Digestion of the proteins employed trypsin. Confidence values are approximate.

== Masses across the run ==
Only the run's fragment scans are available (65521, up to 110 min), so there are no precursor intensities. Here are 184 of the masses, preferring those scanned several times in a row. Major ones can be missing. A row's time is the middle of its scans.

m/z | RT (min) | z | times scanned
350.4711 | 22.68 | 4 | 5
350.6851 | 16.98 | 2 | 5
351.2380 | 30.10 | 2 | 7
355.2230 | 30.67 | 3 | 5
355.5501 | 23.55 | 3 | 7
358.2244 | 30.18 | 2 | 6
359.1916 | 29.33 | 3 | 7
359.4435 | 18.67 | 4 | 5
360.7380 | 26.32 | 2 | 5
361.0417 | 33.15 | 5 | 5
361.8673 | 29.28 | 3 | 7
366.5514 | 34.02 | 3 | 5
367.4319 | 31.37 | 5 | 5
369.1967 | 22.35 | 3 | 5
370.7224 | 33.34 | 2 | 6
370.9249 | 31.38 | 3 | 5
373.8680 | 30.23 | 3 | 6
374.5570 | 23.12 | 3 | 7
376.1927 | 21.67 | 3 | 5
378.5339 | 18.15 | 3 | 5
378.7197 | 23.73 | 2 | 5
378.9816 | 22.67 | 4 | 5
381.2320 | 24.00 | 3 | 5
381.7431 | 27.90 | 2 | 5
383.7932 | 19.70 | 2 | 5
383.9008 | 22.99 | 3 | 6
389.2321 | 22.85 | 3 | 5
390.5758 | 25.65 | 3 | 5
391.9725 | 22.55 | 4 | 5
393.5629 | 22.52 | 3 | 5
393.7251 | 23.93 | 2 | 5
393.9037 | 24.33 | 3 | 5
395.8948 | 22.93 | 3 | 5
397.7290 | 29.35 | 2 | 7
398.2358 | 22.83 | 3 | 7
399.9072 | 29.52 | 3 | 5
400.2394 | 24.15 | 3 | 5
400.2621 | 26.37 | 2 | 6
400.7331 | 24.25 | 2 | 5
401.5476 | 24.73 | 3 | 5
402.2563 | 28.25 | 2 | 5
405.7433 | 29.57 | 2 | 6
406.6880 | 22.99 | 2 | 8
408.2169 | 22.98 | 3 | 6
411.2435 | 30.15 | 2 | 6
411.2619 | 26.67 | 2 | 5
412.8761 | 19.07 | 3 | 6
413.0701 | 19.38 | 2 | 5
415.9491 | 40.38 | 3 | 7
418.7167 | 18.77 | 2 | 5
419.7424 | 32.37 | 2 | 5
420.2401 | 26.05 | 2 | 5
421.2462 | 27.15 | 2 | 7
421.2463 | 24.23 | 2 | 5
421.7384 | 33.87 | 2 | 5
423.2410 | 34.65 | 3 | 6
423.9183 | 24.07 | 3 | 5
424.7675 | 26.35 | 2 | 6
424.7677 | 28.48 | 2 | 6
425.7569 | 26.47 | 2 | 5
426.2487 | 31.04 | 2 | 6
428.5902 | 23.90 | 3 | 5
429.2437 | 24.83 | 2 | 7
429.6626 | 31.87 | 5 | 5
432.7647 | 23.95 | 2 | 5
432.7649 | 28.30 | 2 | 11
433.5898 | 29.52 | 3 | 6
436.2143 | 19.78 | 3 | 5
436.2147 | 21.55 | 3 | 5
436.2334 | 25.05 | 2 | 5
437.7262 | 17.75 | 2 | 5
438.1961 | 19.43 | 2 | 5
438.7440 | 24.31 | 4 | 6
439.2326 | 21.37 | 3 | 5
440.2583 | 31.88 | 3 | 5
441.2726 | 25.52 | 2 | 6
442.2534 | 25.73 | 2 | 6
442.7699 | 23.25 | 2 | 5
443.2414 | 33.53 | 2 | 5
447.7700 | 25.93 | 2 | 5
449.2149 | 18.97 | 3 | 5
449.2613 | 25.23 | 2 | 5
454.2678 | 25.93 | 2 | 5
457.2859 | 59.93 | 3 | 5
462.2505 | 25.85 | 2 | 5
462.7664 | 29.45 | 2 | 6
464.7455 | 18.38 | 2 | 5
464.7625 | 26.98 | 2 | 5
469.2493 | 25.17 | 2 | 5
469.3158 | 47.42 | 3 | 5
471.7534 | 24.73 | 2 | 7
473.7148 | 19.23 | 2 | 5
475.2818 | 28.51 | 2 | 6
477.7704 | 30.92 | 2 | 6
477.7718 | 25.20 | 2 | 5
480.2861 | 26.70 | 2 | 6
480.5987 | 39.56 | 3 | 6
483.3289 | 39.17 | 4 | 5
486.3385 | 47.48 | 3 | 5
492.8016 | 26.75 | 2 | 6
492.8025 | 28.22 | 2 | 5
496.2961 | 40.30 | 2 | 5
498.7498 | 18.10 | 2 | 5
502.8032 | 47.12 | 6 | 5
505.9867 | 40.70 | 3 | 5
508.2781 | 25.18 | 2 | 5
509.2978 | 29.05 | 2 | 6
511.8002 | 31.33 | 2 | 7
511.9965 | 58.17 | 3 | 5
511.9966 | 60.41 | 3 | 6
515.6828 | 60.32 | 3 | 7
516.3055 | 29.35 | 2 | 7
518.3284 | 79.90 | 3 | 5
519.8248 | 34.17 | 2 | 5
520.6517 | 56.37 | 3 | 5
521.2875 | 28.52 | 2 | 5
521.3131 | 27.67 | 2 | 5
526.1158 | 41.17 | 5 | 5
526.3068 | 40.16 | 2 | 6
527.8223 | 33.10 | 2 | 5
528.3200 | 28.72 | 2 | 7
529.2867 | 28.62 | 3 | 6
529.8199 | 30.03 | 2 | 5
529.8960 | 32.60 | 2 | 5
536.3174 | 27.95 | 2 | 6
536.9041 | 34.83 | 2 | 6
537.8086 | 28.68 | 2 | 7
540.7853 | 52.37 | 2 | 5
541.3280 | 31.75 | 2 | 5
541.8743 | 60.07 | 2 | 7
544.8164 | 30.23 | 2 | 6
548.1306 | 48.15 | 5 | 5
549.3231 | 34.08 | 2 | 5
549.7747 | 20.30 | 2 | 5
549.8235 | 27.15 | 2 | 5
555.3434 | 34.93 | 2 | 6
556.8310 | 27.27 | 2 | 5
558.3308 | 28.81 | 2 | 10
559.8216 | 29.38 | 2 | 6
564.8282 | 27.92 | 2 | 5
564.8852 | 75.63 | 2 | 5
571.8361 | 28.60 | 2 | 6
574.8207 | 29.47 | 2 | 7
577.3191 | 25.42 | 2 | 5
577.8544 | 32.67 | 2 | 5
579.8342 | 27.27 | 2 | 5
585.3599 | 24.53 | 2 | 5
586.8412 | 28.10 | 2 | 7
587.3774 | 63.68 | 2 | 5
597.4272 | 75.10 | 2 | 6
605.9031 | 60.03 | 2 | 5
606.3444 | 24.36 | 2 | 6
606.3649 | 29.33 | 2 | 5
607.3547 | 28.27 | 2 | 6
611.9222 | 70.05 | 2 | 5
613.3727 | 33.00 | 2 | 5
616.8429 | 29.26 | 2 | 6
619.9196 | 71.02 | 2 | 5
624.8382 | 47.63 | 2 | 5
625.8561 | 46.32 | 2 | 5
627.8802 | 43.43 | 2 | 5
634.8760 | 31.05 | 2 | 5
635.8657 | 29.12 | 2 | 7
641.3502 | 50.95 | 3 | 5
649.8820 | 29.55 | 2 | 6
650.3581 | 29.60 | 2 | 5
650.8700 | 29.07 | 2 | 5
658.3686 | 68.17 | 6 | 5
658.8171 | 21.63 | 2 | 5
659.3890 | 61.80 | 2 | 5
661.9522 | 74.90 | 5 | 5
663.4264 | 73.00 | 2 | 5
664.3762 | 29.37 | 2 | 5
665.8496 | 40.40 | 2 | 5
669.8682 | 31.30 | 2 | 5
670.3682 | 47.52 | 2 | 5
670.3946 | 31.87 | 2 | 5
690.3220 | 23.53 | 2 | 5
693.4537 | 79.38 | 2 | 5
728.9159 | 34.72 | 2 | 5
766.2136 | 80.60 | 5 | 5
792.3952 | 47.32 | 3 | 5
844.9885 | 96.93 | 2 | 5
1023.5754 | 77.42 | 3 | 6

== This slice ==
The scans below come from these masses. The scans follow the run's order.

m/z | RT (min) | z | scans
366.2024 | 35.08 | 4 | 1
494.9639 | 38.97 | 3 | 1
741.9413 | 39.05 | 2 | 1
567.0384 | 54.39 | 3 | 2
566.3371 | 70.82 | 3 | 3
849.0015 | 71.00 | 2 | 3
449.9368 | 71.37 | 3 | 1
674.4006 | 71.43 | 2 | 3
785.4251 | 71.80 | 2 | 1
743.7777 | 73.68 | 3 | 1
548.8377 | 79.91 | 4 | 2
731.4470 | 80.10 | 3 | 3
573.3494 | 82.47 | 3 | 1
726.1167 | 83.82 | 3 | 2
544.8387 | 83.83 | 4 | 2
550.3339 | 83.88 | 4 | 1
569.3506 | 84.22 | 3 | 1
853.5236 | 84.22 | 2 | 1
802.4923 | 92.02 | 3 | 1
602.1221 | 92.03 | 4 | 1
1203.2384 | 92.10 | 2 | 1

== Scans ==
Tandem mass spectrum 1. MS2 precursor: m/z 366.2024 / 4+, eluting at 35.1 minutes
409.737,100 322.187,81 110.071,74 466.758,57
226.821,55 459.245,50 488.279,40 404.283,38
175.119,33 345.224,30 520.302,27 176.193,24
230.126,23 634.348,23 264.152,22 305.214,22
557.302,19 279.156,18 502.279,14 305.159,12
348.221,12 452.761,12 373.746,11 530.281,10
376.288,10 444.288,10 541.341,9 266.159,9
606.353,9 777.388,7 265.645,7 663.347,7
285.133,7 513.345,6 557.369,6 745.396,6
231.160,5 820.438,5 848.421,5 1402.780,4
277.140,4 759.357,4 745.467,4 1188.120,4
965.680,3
Best candidate: [+304.2071]-RIEDNAHFR (almost certain, 99%)
Annotation: [(110.071, "immonium H"), (175.119, "y1"), (230.126, "y3(2+)"), (231.160, "b1(2+)"), (265.645, "y4(2+)"), (285.133, "internal HF"), (305.159, "y2-NH3"), (305.214, "whole tag"), (322.187, "y2"), (409.737, "b4(2+)"), (459.245, "y3"), (466.758, "b5(2+)"), (502.279, "b6(2+)"), (530.281, "y4"), (557.369, "b2-NH3"), (759.357, "y6")]

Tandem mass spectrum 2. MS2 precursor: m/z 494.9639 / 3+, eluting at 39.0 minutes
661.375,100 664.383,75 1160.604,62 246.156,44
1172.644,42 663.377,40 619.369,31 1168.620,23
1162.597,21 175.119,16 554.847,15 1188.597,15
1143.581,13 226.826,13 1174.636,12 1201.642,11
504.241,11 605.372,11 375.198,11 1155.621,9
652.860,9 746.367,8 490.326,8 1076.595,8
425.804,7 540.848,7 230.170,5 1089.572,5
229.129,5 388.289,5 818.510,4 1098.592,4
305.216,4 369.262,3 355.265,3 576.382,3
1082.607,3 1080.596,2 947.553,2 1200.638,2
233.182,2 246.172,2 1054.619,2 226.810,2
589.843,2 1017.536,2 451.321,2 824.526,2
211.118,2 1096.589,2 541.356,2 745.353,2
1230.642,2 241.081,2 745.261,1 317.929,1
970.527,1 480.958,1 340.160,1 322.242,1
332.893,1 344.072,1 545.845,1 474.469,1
Best candidate: [+304.2071]-K[+304.2071]LEEEAR (almost certain, 99%)
Annotation: [(175.119, "y1"), (229.129, "y2-NH3"), (246.156, "y2"), (305.216, "whole tag"), (369.262, "b1(2+)"), (375.198, "y3"), (425.804, "b2(2+)"), (490.326, "b3(2+)"), (504.241, "y4"), (545.845, "b4-H2O(2+)"), (554.847, "b4(2+)"), (619.369, "b5(2+)"), (746.367, "y6")]

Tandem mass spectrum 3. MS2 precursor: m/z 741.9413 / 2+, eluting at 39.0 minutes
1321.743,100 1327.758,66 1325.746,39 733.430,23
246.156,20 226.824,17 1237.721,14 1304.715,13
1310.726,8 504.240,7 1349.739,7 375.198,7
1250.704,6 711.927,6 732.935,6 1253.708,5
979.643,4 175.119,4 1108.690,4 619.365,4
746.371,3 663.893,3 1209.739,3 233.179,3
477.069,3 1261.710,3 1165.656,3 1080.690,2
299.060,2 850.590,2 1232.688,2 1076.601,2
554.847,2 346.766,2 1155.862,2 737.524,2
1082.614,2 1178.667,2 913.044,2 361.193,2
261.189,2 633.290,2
The same neutral mass as scan 2, at another charge and at about the same time. The peaks in common include scan 2's b4(2+), b5(2+), y1, y2, y3, y4 and y6.
Best candidate: [+304.2071]-K[+304.2071]LEEEAR (almost certain, 99%)
Annotation: [(175.119, "y1"), (246.156, "y2"), (375.198, "y3"), (504.240, "y4"), (554.847, "b4(2+)"), (619.365, "b5(2+)"), (633.290, "y5"), (732.935, "p-H2O(2+)"), (733.430, "p-NH3(2+)"), (737.524, "b1"), (746.371, "y6"), (850.590, "b2"), (979.643, "b3"), (1080.690, "a4"), (1108.690, "b4"), (1209.739, "a5"), (1237.721, "b5")]

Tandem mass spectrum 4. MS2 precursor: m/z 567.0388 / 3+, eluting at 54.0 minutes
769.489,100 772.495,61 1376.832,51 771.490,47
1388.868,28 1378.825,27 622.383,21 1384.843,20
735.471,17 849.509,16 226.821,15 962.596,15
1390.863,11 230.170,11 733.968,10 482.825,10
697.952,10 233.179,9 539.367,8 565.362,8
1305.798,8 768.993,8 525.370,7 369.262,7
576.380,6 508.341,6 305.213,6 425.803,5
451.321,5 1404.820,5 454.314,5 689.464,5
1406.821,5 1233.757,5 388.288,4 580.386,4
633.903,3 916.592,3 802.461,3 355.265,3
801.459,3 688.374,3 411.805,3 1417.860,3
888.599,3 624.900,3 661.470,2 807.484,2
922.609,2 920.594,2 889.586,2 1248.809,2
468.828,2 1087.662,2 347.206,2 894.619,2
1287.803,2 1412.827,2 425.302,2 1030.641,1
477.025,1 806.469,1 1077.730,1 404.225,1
Best candidate: [+304.2071]-K[+304.2071]LGGLGGGK[+304.2071] (almost certain, 99%)
Annotation: [(305.213, "whole tag"), (369.262, "b1(2+)"), (425.803, "b2(2+)"), (451.321, "y1"), (454.314, "b3(2+)"), (482.825, "b4(2+)"), (508.341, "y2"), (539.367, "b5(2+)"), (565.362, "y3"), (622.383, "y4"), (624.900, "b8(2+)"), (735.471, "y5"), (849.509, "y7"), (962.596, "y8"), (1077.730, "b5")]

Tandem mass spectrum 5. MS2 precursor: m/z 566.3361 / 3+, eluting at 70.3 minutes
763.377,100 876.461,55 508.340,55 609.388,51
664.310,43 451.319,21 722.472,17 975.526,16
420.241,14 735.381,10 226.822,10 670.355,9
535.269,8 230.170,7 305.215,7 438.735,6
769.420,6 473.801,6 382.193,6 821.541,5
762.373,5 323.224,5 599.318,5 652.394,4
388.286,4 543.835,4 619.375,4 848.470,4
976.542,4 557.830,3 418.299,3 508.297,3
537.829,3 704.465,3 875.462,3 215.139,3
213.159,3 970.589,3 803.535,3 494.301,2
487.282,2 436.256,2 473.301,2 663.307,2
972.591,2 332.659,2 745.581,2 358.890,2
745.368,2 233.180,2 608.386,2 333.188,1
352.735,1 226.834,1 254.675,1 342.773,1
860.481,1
Best candidate: [+304.2071]-DDEVIVLTGK[+304.2071] (almost certain, 99%)
Annotation: [(213.159, "internal VI"), (215.139, "internal LT"), (254.675, "y2(2+)"), (305.215, "whole tag"), (352.735, "y4-H2O(2+)"), (420.241, "b1"), (451.319, "y1"), (508.340, "y2"), (535.269, "b2"), (609.388, "y3"), (664.310, "b3"), (704.465, "y4-H2O"), (722.472, "y4"), (735.381, "a4"), (745.368, "b4-H2O"), (763.377, "b4"), (803.535, "y5-H2O"), (821.541, "y5"), (848.470, "a5"), (876.461, "b5"), (975.526, "b6")]

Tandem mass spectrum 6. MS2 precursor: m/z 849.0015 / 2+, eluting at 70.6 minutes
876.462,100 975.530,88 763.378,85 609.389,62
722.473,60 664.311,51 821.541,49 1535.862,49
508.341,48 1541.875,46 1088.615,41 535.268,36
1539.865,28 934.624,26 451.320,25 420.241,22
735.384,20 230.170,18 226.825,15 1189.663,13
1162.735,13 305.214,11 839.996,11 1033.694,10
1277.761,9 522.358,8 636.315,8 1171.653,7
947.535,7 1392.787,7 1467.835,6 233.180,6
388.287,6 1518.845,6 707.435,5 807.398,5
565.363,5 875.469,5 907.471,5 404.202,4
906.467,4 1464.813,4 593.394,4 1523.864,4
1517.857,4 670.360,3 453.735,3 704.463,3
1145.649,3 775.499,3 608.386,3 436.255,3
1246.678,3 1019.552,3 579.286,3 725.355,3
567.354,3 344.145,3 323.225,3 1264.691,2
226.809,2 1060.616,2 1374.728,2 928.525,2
Same neutral mass as scan 5, in a different charge state and at about the same time. Recurring here: scan 5's b4, b5, b6, y1, y2, y3, y4 and y5.
Best candidate: [+304.2071]-DDEVIVLTGK[+304.2071] (almost certain, 99%)
Annotation: [(305.214, "whole tag"), (344.145, "internal DEV"), (420.241, "b1"), (451.320, "y1"), (508.341, "y2"), (535.268, "b2"), (609.389, "y3"), (636.315, "a3"), (664.311, "b3"), (704.463, "y4-H2O"), (722.473, "y4"), (735.384, "a4"), (763.378, "b4"), (821.541, "y5"), (839.996, "p-H2O(2+)"), (876.462, "b5"), (934.624, "y6"), (947.535, "a6"), (975.530, "b6"), (1033.694, "y7"), (1060.616, "a7"), (1088.615, "b7"), (1162.735, "y8"), (1171.653, "b8-H2O"), (1189.663, "b8"), (1246.678, "b9"), (1277.761, "y9")]

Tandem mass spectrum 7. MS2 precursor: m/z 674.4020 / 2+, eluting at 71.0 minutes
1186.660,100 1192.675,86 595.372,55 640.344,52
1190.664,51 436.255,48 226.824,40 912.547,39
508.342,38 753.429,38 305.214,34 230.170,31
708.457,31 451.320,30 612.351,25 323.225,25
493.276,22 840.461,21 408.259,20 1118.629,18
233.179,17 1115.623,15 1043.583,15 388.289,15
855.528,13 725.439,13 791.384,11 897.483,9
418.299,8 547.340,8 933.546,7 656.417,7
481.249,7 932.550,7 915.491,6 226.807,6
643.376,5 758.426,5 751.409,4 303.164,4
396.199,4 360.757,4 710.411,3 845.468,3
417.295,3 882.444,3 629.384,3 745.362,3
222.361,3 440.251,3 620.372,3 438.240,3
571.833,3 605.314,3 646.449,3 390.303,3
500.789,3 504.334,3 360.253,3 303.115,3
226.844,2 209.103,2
Best candidate: [+304.2071]-MGFLSGK[+304.2071] (almost certain, 99%)
Annotation: [(305.214, "whole tag"), (408.259, "a1"), (436.255, "b1"), (451.320, "y1"), (493.276, "b2"), (508.342, "y2"), (595.372, "y3"), (612.351, "a3"), (640.344, "b3"), (708.457, "y4"), (725.439, "a4"), (753.429, "b4"), (840.461, "b5"), (855.528, "y5"), (897.483, "b6"), (912.547, "y6")]

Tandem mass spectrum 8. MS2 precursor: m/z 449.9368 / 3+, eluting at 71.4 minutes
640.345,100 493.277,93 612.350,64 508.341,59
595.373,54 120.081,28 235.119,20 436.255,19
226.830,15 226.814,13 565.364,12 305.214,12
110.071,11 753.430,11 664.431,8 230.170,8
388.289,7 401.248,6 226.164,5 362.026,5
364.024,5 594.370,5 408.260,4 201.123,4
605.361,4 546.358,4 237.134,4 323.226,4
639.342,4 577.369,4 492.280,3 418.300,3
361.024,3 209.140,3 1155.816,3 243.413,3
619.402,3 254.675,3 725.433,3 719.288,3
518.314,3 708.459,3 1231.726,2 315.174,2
The same neutral mass as scan 7, in a different charge state and at about the same time. The peaks in common include that scan's b1, b2, b3, b4, y2, y3 and y4.
Best candidate: [+304.2071]-MGFLSGK[+304.2071] (almost certain, 99%)
Annotation: [(120.081, "immonium F"), (201.123, "internal LS"), (226.164, "y1(2+)"), (254.675, "y2(2+)"), (305.214, "whole tag"), (408.260, "a1"), (436.255, "b1"), (493.277, "b2"), (508.341, "y2"), (577.369, "y3-H2O"), (595.373, "y3"), (612.350, "a3"), (640.345, "b3"), (708.459, "y4"), (725.433, "a4"), (753.430, "b4")]

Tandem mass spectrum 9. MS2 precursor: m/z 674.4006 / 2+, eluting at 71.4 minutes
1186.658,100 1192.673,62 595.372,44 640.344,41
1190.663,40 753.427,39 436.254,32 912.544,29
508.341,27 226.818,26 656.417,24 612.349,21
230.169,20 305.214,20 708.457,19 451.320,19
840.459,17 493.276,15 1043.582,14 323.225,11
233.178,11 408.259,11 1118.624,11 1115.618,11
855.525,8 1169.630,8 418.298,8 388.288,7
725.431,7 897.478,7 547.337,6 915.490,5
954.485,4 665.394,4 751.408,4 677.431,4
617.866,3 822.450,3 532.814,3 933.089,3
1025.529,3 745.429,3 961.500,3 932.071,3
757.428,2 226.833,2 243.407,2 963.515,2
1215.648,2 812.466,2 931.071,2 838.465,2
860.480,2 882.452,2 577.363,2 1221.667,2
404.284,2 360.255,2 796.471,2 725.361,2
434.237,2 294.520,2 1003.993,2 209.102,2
The same neutral mass as scan 8, at another charge and at about the same time. Shared peaks include scan 8's b1, b2, b3, b4, y2, y3 and y4.
Best candidate: [+304.2071]-MGFLSGK[+304.2071] (almost certain, 99%)
Annotation: [(305.214, "whole tag"), (408.259, "a1"), (436.254, "b1"), (451.320, "y1"), (493.276, "b2"), (508.341, "y2"), (577.363, "y3-H2O"), (595.372, "y3"), (612.349, "a3"), (640.344, "b3"), (665.394, "p-H2O(2+)"), (708.457, "y4"), (725.431, "a4"), (753.427, "b4"), (812.466, "a5"), (822.450, "b5-H2O"), (840.459, "b5"), (855.525, "y5"), (897.478, "b6"), (912.544, "y6")]

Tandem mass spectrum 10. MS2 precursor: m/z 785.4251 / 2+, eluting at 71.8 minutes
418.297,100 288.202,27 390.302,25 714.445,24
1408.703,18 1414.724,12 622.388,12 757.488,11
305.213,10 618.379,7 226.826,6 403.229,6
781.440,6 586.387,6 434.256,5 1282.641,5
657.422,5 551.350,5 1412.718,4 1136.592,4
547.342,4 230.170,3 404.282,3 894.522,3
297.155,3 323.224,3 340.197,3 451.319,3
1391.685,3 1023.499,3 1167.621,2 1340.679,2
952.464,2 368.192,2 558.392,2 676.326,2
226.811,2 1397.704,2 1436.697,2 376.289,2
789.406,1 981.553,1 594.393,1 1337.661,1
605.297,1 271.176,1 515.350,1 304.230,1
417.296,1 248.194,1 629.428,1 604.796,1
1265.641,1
Best candidate: [+304.2071]-ELAYLSADDLR (almost certain, 99%)
Annotation: [(271.176, "y2-NH3"), (288.202, "y2"), (305.213, "whole tag"), (403.229, "y3"), (434.256, "b1"), (547.342, "b2"), (618.379, "b3"), (676.326, "y6"), (781.440, "b4"), (789.406, "y7"), (894.522, "b5"), (952.464, "y8"), (981.553, "b6"), (1023.499, "y9"), (1136.592, "y10"), (1167.621, "b8"), (1282.641, "b9")]

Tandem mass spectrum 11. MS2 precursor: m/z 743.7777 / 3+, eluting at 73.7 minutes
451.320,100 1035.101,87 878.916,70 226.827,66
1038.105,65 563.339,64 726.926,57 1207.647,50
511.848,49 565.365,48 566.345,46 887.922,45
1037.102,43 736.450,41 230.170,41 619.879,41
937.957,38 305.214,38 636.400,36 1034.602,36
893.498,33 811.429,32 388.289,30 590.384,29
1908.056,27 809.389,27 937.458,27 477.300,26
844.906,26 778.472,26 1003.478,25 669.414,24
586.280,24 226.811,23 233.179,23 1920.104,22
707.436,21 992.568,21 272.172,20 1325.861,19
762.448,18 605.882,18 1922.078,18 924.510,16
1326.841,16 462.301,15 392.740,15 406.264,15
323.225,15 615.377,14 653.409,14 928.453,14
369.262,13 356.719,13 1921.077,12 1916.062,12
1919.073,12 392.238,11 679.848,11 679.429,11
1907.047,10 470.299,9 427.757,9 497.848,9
Best candidate: [+304.2071]-TAIK[+304.2071]PWLMDNK[+304.2071] (almost certain, 99%)
Annotation: [(305.214, "whole tag"), (406.264, "b1"), (451.320, "y1"), (477.300, "b2"), (511.848, "b4(2+)"), (565.365, "y2"), (590.384, "b3"), (653.409, "b6(2+)"), (811.429, "y4"), (924.510, "y5"), (1207.647, "y7")]

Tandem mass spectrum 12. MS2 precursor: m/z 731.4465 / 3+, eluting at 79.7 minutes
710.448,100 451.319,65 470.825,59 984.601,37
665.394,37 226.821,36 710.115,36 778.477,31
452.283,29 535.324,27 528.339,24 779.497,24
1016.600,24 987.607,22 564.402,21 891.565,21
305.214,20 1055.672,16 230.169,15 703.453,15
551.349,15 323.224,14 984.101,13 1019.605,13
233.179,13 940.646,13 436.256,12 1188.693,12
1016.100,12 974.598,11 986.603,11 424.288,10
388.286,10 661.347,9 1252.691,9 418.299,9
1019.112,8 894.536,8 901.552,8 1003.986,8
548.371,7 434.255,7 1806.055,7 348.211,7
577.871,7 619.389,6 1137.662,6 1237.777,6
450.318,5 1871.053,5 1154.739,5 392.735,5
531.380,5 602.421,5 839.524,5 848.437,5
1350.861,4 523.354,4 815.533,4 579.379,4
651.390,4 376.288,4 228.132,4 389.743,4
Best candidate: [+304.2071]-FVNILM[+15.9949]VDGK[+304.2071]K[+304.2071] (almost certain, 99%)
Annotation: [(305.214, "whole tag"), (424.288, "a1"), (451.319, "y1"), (452.283, "b1"), (470.825, "y3(2+)"), (523.354, "a2"), (528.339, "y4(2+)"), (551.349, "b2"), (577.871, "y5(2+)"), (619.389, "y6-CH4SO(2+)"), (651.390, "y6(2+)"), (665.394, "b3"), (710.115, "p-CH4SO(3+)"), (778.477, "b4"), (891.565, "b5"), (940.646, "y3"), (974.598, "b6-CH4SO"), (1055.672, "y4"), (1137.662, "b7"), (1154.739, "y5"), (1188.693, "b8-CH4SO"), (1237.777, "y6-CH4SO"), (1252.691, "b8"), (1350.861, "y7-CH4SO")]

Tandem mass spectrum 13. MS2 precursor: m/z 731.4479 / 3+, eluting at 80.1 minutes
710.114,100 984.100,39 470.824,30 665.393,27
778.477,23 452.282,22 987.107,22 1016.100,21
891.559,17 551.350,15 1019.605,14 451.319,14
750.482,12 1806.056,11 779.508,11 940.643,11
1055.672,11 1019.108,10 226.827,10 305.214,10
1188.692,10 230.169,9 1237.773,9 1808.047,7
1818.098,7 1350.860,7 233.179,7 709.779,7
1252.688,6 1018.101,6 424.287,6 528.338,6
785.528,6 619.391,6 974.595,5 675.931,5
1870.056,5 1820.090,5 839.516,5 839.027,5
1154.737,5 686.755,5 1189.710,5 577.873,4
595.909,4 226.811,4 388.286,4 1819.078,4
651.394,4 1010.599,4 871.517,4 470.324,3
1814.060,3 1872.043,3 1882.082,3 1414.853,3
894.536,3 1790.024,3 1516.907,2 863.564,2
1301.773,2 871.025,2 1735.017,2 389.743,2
The same precursor as scan 12 and at about the same time. The peaks in common include scan 12's y1, y3, y3(2+), y4, y4(2+), y5, y5(2+) and y6(2+).
Best candidate: [+304.2071]-FVNILM[+15.9949]VDGK[+304.2071]K[+304.2071] (almost certain, 99%)
Annotation: [(305.214, "whole tag"), (424.287, "a1"), (451.319, "y1"), (452.282, "b1"), (470.824, "y3(2+)"), (528.338, "y4(2+)"), (551.350, "b2"), (577.873, "y5(2+)"), (619.391, "y6-CH4SO(2+)"), (651.394, "y6(2+)"), (665.393, "b3"), (710.114, "p-CH4SO(3+)"), (750.482, "a4"), (778.477, "b4"), (839.027, "y10-CH4SO(2+)"), (863.564, "a5"), (871.025, "y10(2+)"), (871.517, "b10(2+)"), (891.559, "b5"), (940.643, "y3"), (974.595, "b6-CH4SO"), (1055.672, "y4"), (1154.737, "y5"), (1188.692, "b8-CH4SO"), (1237.773, "y6-CH4SO"), (1252.688, "b8"), (1301.773, "y6"), (1350.860, "y7-CH4SO"), (1414.853, "y7")]

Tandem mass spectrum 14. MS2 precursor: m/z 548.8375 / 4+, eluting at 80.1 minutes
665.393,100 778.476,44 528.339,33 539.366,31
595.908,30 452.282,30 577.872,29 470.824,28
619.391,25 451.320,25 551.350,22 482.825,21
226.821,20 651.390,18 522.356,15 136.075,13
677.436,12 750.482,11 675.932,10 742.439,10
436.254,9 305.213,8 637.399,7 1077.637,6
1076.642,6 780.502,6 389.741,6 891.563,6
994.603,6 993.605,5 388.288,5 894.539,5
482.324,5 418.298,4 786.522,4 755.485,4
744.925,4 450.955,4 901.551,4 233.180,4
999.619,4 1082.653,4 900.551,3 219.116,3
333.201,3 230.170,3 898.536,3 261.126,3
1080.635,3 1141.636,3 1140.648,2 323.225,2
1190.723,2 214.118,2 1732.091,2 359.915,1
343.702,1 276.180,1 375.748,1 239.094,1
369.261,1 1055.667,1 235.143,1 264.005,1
Same neutral mass as scan 13, at another charge and at about the same time. Shared peaks include that scan's b4, b5, y1, y3(2+), y4, y4(2+), y5(2+) and y6(2+).
Best candidate: [+304.2071]-FVNILM[+15.9949]VDGK[+304.2071]K[+304.2071] (almost certain, 99%)
Annotation: [(214.118, "internal VN"), (261.126, "internal LM[+15.9949]"), (305.213, "whole tag"), (451.320, "y1"), (452.282, "b1"), (470.824, "y3(2+)"), (528.339, "y4(2+)"), (551.350, "b2"), (577.872, "y5(2+)"), (619.391, "y6-CH4SO(2+)"), (637.399, "a3"), (651.390, "y6(2+)"), (665.393, "b3"), (750.482, "a4"), (778.476, "b4"), (891.563, "b5"), (1055.667, "y4")]

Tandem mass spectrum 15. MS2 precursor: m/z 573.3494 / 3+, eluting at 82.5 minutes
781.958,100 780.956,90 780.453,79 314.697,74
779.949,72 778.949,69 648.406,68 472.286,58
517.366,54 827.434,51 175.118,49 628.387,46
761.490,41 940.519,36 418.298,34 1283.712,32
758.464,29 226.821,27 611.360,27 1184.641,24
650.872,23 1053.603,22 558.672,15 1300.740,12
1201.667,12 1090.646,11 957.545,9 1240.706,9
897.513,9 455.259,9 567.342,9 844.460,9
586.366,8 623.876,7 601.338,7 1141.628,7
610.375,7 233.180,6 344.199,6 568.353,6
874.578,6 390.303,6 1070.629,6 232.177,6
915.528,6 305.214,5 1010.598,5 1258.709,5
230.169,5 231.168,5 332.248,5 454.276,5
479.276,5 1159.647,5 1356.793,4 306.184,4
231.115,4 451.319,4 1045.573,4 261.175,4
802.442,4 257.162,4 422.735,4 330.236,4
Best candidate: [+304.2071]-IVMLLTDRPSIR (almost certain, 99%)
Annotation: [(175.118, "y1"), (231.115, "internal VM"), (305.214, "whole tag"), (306.184, "y5-NH3(2+)"), (314.697, "y5(2+)"), (344.199, "internal VML"), (390.303, "a1"), (418.298, "b1"), (422.735, "y7(2+)"), (454.276, "y4-H2O"), (455.259, "y4-NH3"), (472.286, "y4"), (479.276, "y8(2+)"), (517.366, "b2"), (567.342, "p-H2O(3+)"), (601.338, "y10(2+)"), (610.375, "y5-H2O"), (611.360, "y5-NH3"), (623.876, "b8(2+)"), (628.387, "y5"), (648.406, "b3"), (650.872, "y11(2+)"), (761.490, "b4"), (827.434, "y7-NH3"), (844.460, "y7"), (874.578, "b5"), (940.519, "y8-NH3"), (957.545, "y8"), (1053.603, "y9-NH3"), (1070.629, "y9"), (1090.646, "b7"), (1184.641, "y10-NH3"), (1201.667, "y10"), (1283.712, "y11-NH3"), (1300.740, "y11")]

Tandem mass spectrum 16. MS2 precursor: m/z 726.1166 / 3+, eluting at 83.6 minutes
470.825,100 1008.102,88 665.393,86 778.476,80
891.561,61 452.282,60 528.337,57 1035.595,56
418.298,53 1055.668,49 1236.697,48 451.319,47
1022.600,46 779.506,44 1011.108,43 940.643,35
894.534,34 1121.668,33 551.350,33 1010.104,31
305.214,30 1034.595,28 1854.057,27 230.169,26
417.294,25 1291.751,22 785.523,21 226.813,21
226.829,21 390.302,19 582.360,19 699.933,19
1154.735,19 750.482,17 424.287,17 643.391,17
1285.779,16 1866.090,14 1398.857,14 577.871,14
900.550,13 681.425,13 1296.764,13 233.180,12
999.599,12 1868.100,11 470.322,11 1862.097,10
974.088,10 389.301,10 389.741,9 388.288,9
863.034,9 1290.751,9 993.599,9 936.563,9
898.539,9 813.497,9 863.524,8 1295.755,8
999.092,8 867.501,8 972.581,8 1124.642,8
Compared with scan 12, the neutral mass is about 15.99 Da lighter. Recurring here: that scan's b5, y1, y3, y3(2+), y4, y4(2+), y5 and y5(2+). Shifted by that mass, divided by the ion's charge: scan 12's b7 to 1121.668, b8 to 1236.697, y6(2+) to 643.391.
Best candidate: [+304.2071]-FVNILMVDGK[+304.2071]K[+304.2071] (almost certain, 99%)
Annotation: [(305.214, "whole tag"), (424.287, "a1"), (451.319, "y1"), (452.282, "b1"), (470.825, "y3(2+)"), (528.337, "y4(2+)"), (551.350, "b2"), (577.871, "y5(2+)"), (643.391, "y6(2+)"), (665.393, "b3"), (699.933, "y7(2+)"), (750.482, "a4"), (778.476, "b4"), (813.497, "y9(2+)"), (863.034, "y10(2+)"), (891.561, "b5"), (940.643, "y3"), (1022.600, "b6"), (1055.668, "y4"), (1121.668, "b7"), (1154.735, "y5"), (1236.697, "b8"), (1285.779, "y6"), (1398.857, "y7")]

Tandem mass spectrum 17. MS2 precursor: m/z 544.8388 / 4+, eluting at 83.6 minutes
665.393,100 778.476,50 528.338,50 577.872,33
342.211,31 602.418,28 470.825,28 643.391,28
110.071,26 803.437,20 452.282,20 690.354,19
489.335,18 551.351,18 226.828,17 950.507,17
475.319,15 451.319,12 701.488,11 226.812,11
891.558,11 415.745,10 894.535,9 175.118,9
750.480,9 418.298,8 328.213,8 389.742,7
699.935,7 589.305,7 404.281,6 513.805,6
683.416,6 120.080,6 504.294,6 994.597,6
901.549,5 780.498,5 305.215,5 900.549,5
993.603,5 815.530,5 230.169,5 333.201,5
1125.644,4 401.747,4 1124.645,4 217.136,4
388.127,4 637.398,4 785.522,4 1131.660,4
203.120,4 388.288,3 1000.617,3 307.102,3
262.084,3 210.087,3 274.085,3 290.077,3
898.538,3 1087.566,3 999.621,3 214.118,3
Same neutral mass as scan 16, at another charge and at about the same time. Recurring here: that scan's b4, b5, y1, y3(2+), y4(2+), y5(2+), y6(2+) and y7(2+).
Best candidate: [+304.2071]-FVNILMVDGK[+304.2071]K[+304.2071] (almost certain, 99%)
Annotation: [(120.080, "immonium F"), (214.118, "internal VN"), (305.215, "whole tag"), (451.319, "y1"), (452.282, "b1"), (470.825, "y3(2+)"), (528.338, "y4(2+)"), (551.351, "b2"), (577.872, "y5(2+)"), (637.398, "a3"), (643.391, "y6(2+)"), (665.393, "b3"), (699.935, "y7(2+)"), (750.480, "a4"), (778.476, "b4"), (891.558, "b5")]

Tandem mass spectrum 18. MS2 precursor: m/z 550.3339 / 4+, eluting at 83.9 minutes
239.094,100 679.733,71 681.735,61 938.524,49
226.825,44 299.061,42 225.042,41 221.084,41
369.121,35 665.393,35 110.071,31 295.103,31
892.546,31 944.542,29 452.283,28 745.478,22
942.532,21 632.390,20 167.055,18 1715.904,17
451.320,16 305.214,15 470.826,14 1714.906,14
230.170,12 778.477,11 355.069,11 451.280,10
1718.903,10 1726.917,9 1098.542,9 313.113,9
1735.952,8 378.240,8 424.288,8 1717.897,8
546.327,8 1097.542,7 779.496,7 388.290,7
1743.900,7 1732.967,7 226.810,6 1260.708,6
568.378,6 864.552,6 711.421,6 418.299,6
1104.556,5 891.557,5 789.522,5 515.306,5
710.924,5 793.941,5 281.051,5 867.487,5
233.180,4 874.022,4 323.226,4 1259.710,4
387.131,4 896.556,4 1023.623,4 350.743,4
Best candidate: [+304.2071]-FVNILMVDGK[+304.2071]K[+304.2071] and a sodium ion in place of a proton (+21.982 Da), position not fixed by the fragments (about even, 40%)
Annotation: [(305.214, "whole tag"), (424.288, "a1"), (451.320, "y1"), (452.283, "b1"), (470.826, "y3(2+)"), (665.393, "b3"), (710.924, "y7(2+)"), (711.421, "y7(2+) isotope"), (778.477, "b4"), (874.022, "y10(2+)"), (891.557, "b5")]

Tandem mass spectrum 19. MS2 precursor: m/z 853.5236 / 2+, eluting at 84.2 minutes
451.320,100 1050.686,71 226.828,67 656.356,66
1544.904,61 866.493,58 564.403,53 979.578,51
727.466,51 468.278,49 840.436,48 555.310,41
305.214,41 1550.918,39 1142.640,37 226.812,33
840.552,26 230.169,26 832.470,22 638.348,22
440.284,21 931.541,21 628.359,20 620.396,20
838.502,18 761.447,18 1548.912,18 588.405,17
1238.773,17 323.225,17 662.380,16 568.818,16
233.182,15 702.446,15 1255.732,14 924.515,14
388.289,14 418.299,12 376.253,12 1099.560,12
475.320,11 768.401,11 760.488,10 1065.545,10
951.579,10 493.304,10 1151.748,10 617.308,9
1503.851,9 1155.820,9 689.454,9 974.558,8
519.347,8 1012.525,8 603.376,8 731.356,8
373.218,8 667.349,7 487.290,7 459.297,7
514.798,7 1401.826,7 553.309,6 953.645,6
Best candidate: [+304.2071]-YSTPLLYLK[+304.2071] (almost certain, 99%)
Annotation: [(305.214, "whole tag"), (440.284, "a1"), (451.320, "y1"), (468.278, "b1"), (487.290, "internal PLLY"), (555.310, "b2"), (564.403, "y2"), (628.359, "a3"), (638.348, "b3-H2O"), (656.356, "b3"), (727.466, "y3"), (838.502, "a5"), (840.552, "y4"), (866.493, "b5"), (951.579, "a6"), (979.578, "b6"), (1050.686, "y6"), (1142.640, "b7"), (1238.773, "y8"), (1255.732, "b8")]

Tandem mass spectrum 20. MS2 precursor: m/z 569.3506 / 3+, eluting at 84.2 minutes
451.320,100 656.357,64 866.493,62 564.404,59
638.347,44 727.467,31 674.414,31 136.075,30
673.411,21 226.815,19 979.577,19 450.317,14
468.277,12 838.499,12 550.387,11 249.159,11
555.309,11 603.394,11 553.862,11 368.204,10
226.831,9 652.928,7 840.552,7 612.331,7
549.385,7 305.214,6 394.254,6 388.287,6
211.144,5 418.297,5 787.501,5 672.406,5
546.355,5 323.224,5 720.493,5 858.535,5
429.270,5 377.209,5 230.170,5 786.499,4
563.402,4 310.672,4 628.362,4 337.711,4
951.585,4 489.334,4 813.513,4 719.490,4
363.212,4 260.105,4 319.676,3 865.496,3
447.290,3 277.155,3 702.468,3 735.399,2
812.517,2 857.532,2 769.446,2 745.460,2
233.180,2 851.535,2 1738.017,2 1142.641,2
The same neutral mass as scan 19, at another charge and at about the same time. Recurring here: scan 19's b3, b5, b6, b7, y1, y2, y3 and y4.
Best candidate: [+304.2071]-YSTPLLYLK[+304.2071] (almost certain, 99%)
Annotation: [(136.075, "immonium Y"), (211.144, "internal PL"), (249.159, "internal LY-CO"), (277.155, "internal LY"), (305.214, "whole tag"), (451.320, "y1"), (468.277, "b1"), (555.309, "b2"), (564.404, "y2"), (628.362, "a3"), (638.347, "b3-H2O"), (656.357, "b3"), (727.467, "y3"), (735.399, "b4-H2O"), (838.499, "a5"), (840.552, "y4"), (866.493, "b5"), (951.585, "a6"), (979.577, "b6"), (1142.641, "b7")]

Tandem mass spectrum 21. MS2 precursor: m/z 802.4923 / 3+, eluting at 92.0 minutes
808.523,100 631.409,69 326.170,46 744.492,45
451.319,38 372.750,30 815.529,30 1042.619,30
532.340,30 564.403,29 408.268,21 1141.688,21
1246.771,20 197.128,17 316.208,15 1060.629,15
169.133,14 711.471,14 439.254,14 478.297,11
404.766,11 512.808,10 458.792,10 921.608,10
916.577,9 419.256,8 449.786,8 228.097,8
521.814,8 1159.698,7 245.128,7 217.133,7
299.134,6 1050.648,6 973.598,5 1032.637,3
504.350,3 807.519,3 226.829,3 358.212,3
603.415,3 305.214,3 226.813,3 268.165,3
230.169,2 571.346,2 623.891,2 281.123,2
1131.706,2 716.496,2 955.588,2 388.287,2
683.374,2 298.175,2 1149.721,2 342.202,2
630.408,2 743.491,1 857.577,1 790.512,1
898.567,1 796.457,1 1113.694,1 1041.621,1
Best candidate: [+304.2071]-NIVIATGSVPVELPFLK[+304.2071] (almost certain, 99%)
Annotation: [(169.133, "internal VP-CO"), (197.128, "internal VP"), (217.133, "internal PF-CO"), (245.128, "internal PF"), (305.214, "whole tag"), (326.170, "internal PVE"), (342.202, "internal VEL"), (358.212, "internal LPF"), (404.766, "y4(2+)"), (419.256, "b1"), (439.254, "internal PVEL"), (451.319, "y1"), (504.350, "a2"), (532.340, "b2"), (564.403, "y2"), (603.415, "a3"), (623.891, "y8(2+)"), (631.409, "b3"), (683.374, "internal PVELPF"), (711.471, "y3"), (716.496, "a4"), (744.492, "b4"), (790.512, "y4-H2O"), (808.523, "y4"), (815.529, "b5"), (898.567, "b6-H2O"), (916.577, "b6"), (921.608, "y5"), (955.588, "b7-H2O"), (973.598, "b7"), (1032.637, "y6-H2O"), (1042.619, "b8-H2O"), (1050.648, "y6"), (1060.629, "b8"), (1131.706, "y7-H2O"), (1141.688, "b9-H2O"), (1149.721, "y7"), (1159.698, "b9"), (1246.771, "y8")]

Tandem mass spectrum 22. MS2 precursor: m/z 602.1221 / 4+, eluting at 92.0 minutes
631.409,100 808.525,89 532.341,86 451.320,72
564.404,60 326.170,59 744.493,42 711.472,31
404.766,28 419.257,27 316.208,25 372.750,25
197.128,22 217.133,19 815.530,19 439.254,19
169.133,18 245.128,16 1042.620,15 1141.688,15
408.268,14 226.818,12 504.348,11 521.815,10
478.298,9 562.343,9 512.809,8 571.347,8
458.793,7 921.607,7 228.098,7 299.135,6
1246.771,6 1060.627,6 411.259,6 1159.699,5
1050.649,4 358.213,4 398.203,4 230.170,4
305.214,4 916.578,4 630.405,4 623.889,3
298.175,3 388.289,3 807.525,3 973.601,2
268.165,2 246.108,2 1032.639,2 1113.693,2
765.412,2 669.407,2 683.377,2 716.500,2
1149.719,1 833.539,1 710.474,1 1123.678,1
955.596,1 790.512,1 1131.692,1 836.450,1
The same neutral mass as scan 21, at another charge and at about the same time. Shared peaks include that scan's y3, y4, y4(2+), y5, y6, y7, y8 and y8(2+).
Best candidate: [+304.2071]-NIVIATGSVPVELPFLK[+304.2071] (almost certain, 99%)
Annotation: [(169.133, "internal VP-CO"), (197.128, "internal VP"), (217.133, "internal PF-CO"), (228.098, "internal TGS-H2O"), (245.128, "internal PF"), (246.108, "internal TGS"), (305.214, "whole tag"), (326.170, "internal PVE"), (358.213, "internal LPF"), (404.766, "y4(2+)"), (419.257, "b1"), (439.254, "internal PVEL"), (451.320, "y1"), (504.348, "a2"), (532.341, "b2"), (564.404, "y2"), (623.889, "y8(2+)"), (631.409, "b3"), (683.377, "internal PVELPF"), (711.472, "y3"), (716.500, "a4"), (744.493, "b4"), (790.512, "y4-H2O"), (808.525, "y4"), (815.530, "b5"), (916.578, "b6"), (921.607, "y5"), (955.596, "b7-H2O"), (973.601, "b7"), (1032.639, "y6-H2O"), (1042.620, "b8-H2O"), (1050.649, "y6"), (1060.627, "b8"), (1141.688, "b9-H2O"), (1149.719, "y7"), (1159.699, "b9"), (1246.771, "y8")]

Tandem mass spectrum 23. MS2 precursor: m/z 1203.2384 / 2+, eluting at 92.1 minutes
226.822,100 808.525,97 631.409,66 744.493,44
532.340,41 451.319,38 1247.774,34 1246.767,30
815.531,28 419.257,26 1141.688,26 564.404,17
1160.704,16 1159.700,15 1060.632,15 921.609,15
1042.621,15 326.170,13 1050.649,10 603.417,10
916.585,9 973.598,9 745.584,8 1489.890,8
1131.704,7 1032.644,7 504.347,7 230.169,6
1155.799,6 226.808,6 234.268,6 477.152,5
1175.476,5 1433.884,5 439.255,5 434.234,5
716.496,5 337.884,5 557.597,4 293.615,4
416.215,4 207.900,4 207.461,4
Same neutral mass as scan 22, at another charge and at about the same time. Shared peaks include that scan's b8, b9, y1, y2, y4, y5, y6 and y8.
Best candidate: [+304.2071]-NIVIATGSVPVELPFLK[+304.2071] (almost certain, 99%)
Annotation: [(326.170, "internal PVE"), (419.257, "b1"), (439.255, "internal PVEL"), (451.319, "y1"), (504.347, "a2"), (532.340, "b2"), (564.404, "y2"), (603.417, "a3"), (631.409, "b3"), (716.496, "a4"), (744.493, "b4"), (808.525, "y4"), (815.531, "b5"), (916.585, "b6"), (921.609, "y5"), (973.598, "b7"), (1032.644, "y6-H2O"), (1042.621, "b8-H2O"), (1050.649, "y6"), (1060.632, "b8"), (1131.704, "y7-H2O"), (1141.688, "b9-H2O"), (1159.700, "b9"), (1160.704, "b9 isotope"), (1246.767, "y8"), (1247.774, "y8 isotope"), (1489.890, "y11")]

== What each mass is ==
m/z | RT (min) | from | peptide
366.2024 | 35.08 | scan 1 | [+304.2071]-RIEDNAHFR
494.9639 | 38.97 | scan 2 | [+304.2071]-K[+304.2071]LEEEAR
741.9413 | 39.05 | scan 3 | [+304.2071]-K[+304.2071]LEEEAR
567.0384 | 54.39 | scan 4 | [+304.2071]-K[+304.2071]LGGLGGGK[+304.2071]
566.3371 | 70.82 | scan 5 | [+304.2071]-DDEVIVLTGK[+304.2071]
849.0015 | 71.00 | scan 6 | [+304.2071]-DDEVIVLTGK[+304.2071]
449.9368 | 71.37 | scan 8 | [+304.2071]-MGFLSGK[+304.2071]
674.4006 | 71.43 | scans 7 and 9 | [+304.2071]-MGFLSGK[+304.2071]
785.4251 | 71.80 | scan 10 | [+304.2071]-ELAYLSADDLR
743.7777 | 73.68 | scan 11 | [+304.2071]-TAIK[+304.2071]PWLMDNK[+304.2071]
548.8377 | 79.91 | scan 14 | [+304.2071]-FVNILM[+15.9949]VDGK[+304.2071]K[+304.2071]
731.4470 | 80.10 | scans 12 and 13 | [+304.2071]-FVNILM[+15.9949]VDGK[+304.2071]K[+304.2071]
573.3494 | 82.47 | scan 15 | [+304.2071]-IVMLLTDRPSIR
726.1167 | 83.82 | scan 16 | [+304.2071]-FVNILMVDGK[+304.2071]K[+304.2071]
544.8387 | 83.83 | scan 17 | [+304.2071]-FVNILMVDGK[+304.2071]K[+304.2071]
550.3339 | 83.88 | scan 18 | [+304.2071]-FVNILMVDGK[+304.2071]K[+304.2071] with a sodium ion in place of a proton (+21.982 Da) (unlocalised) (only a guess)
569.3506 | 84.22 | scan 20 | [+304.2071]-YSTPLLYLK[+304.2071]
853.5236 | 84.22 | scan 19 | [+304.2071]-YSTPLLYLK[+304.2071]
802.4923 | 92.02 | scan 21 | [+304.2071]-NIVIATGSVPVELPFLK[+304.2071]
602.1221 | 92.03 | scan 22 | [+304.2071]-NIVIATGSVPVELPFLK[+304.2071]
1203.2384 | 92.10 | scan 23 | [+304.2071]-NIVIATGSVPVELPFLK[+304.2071]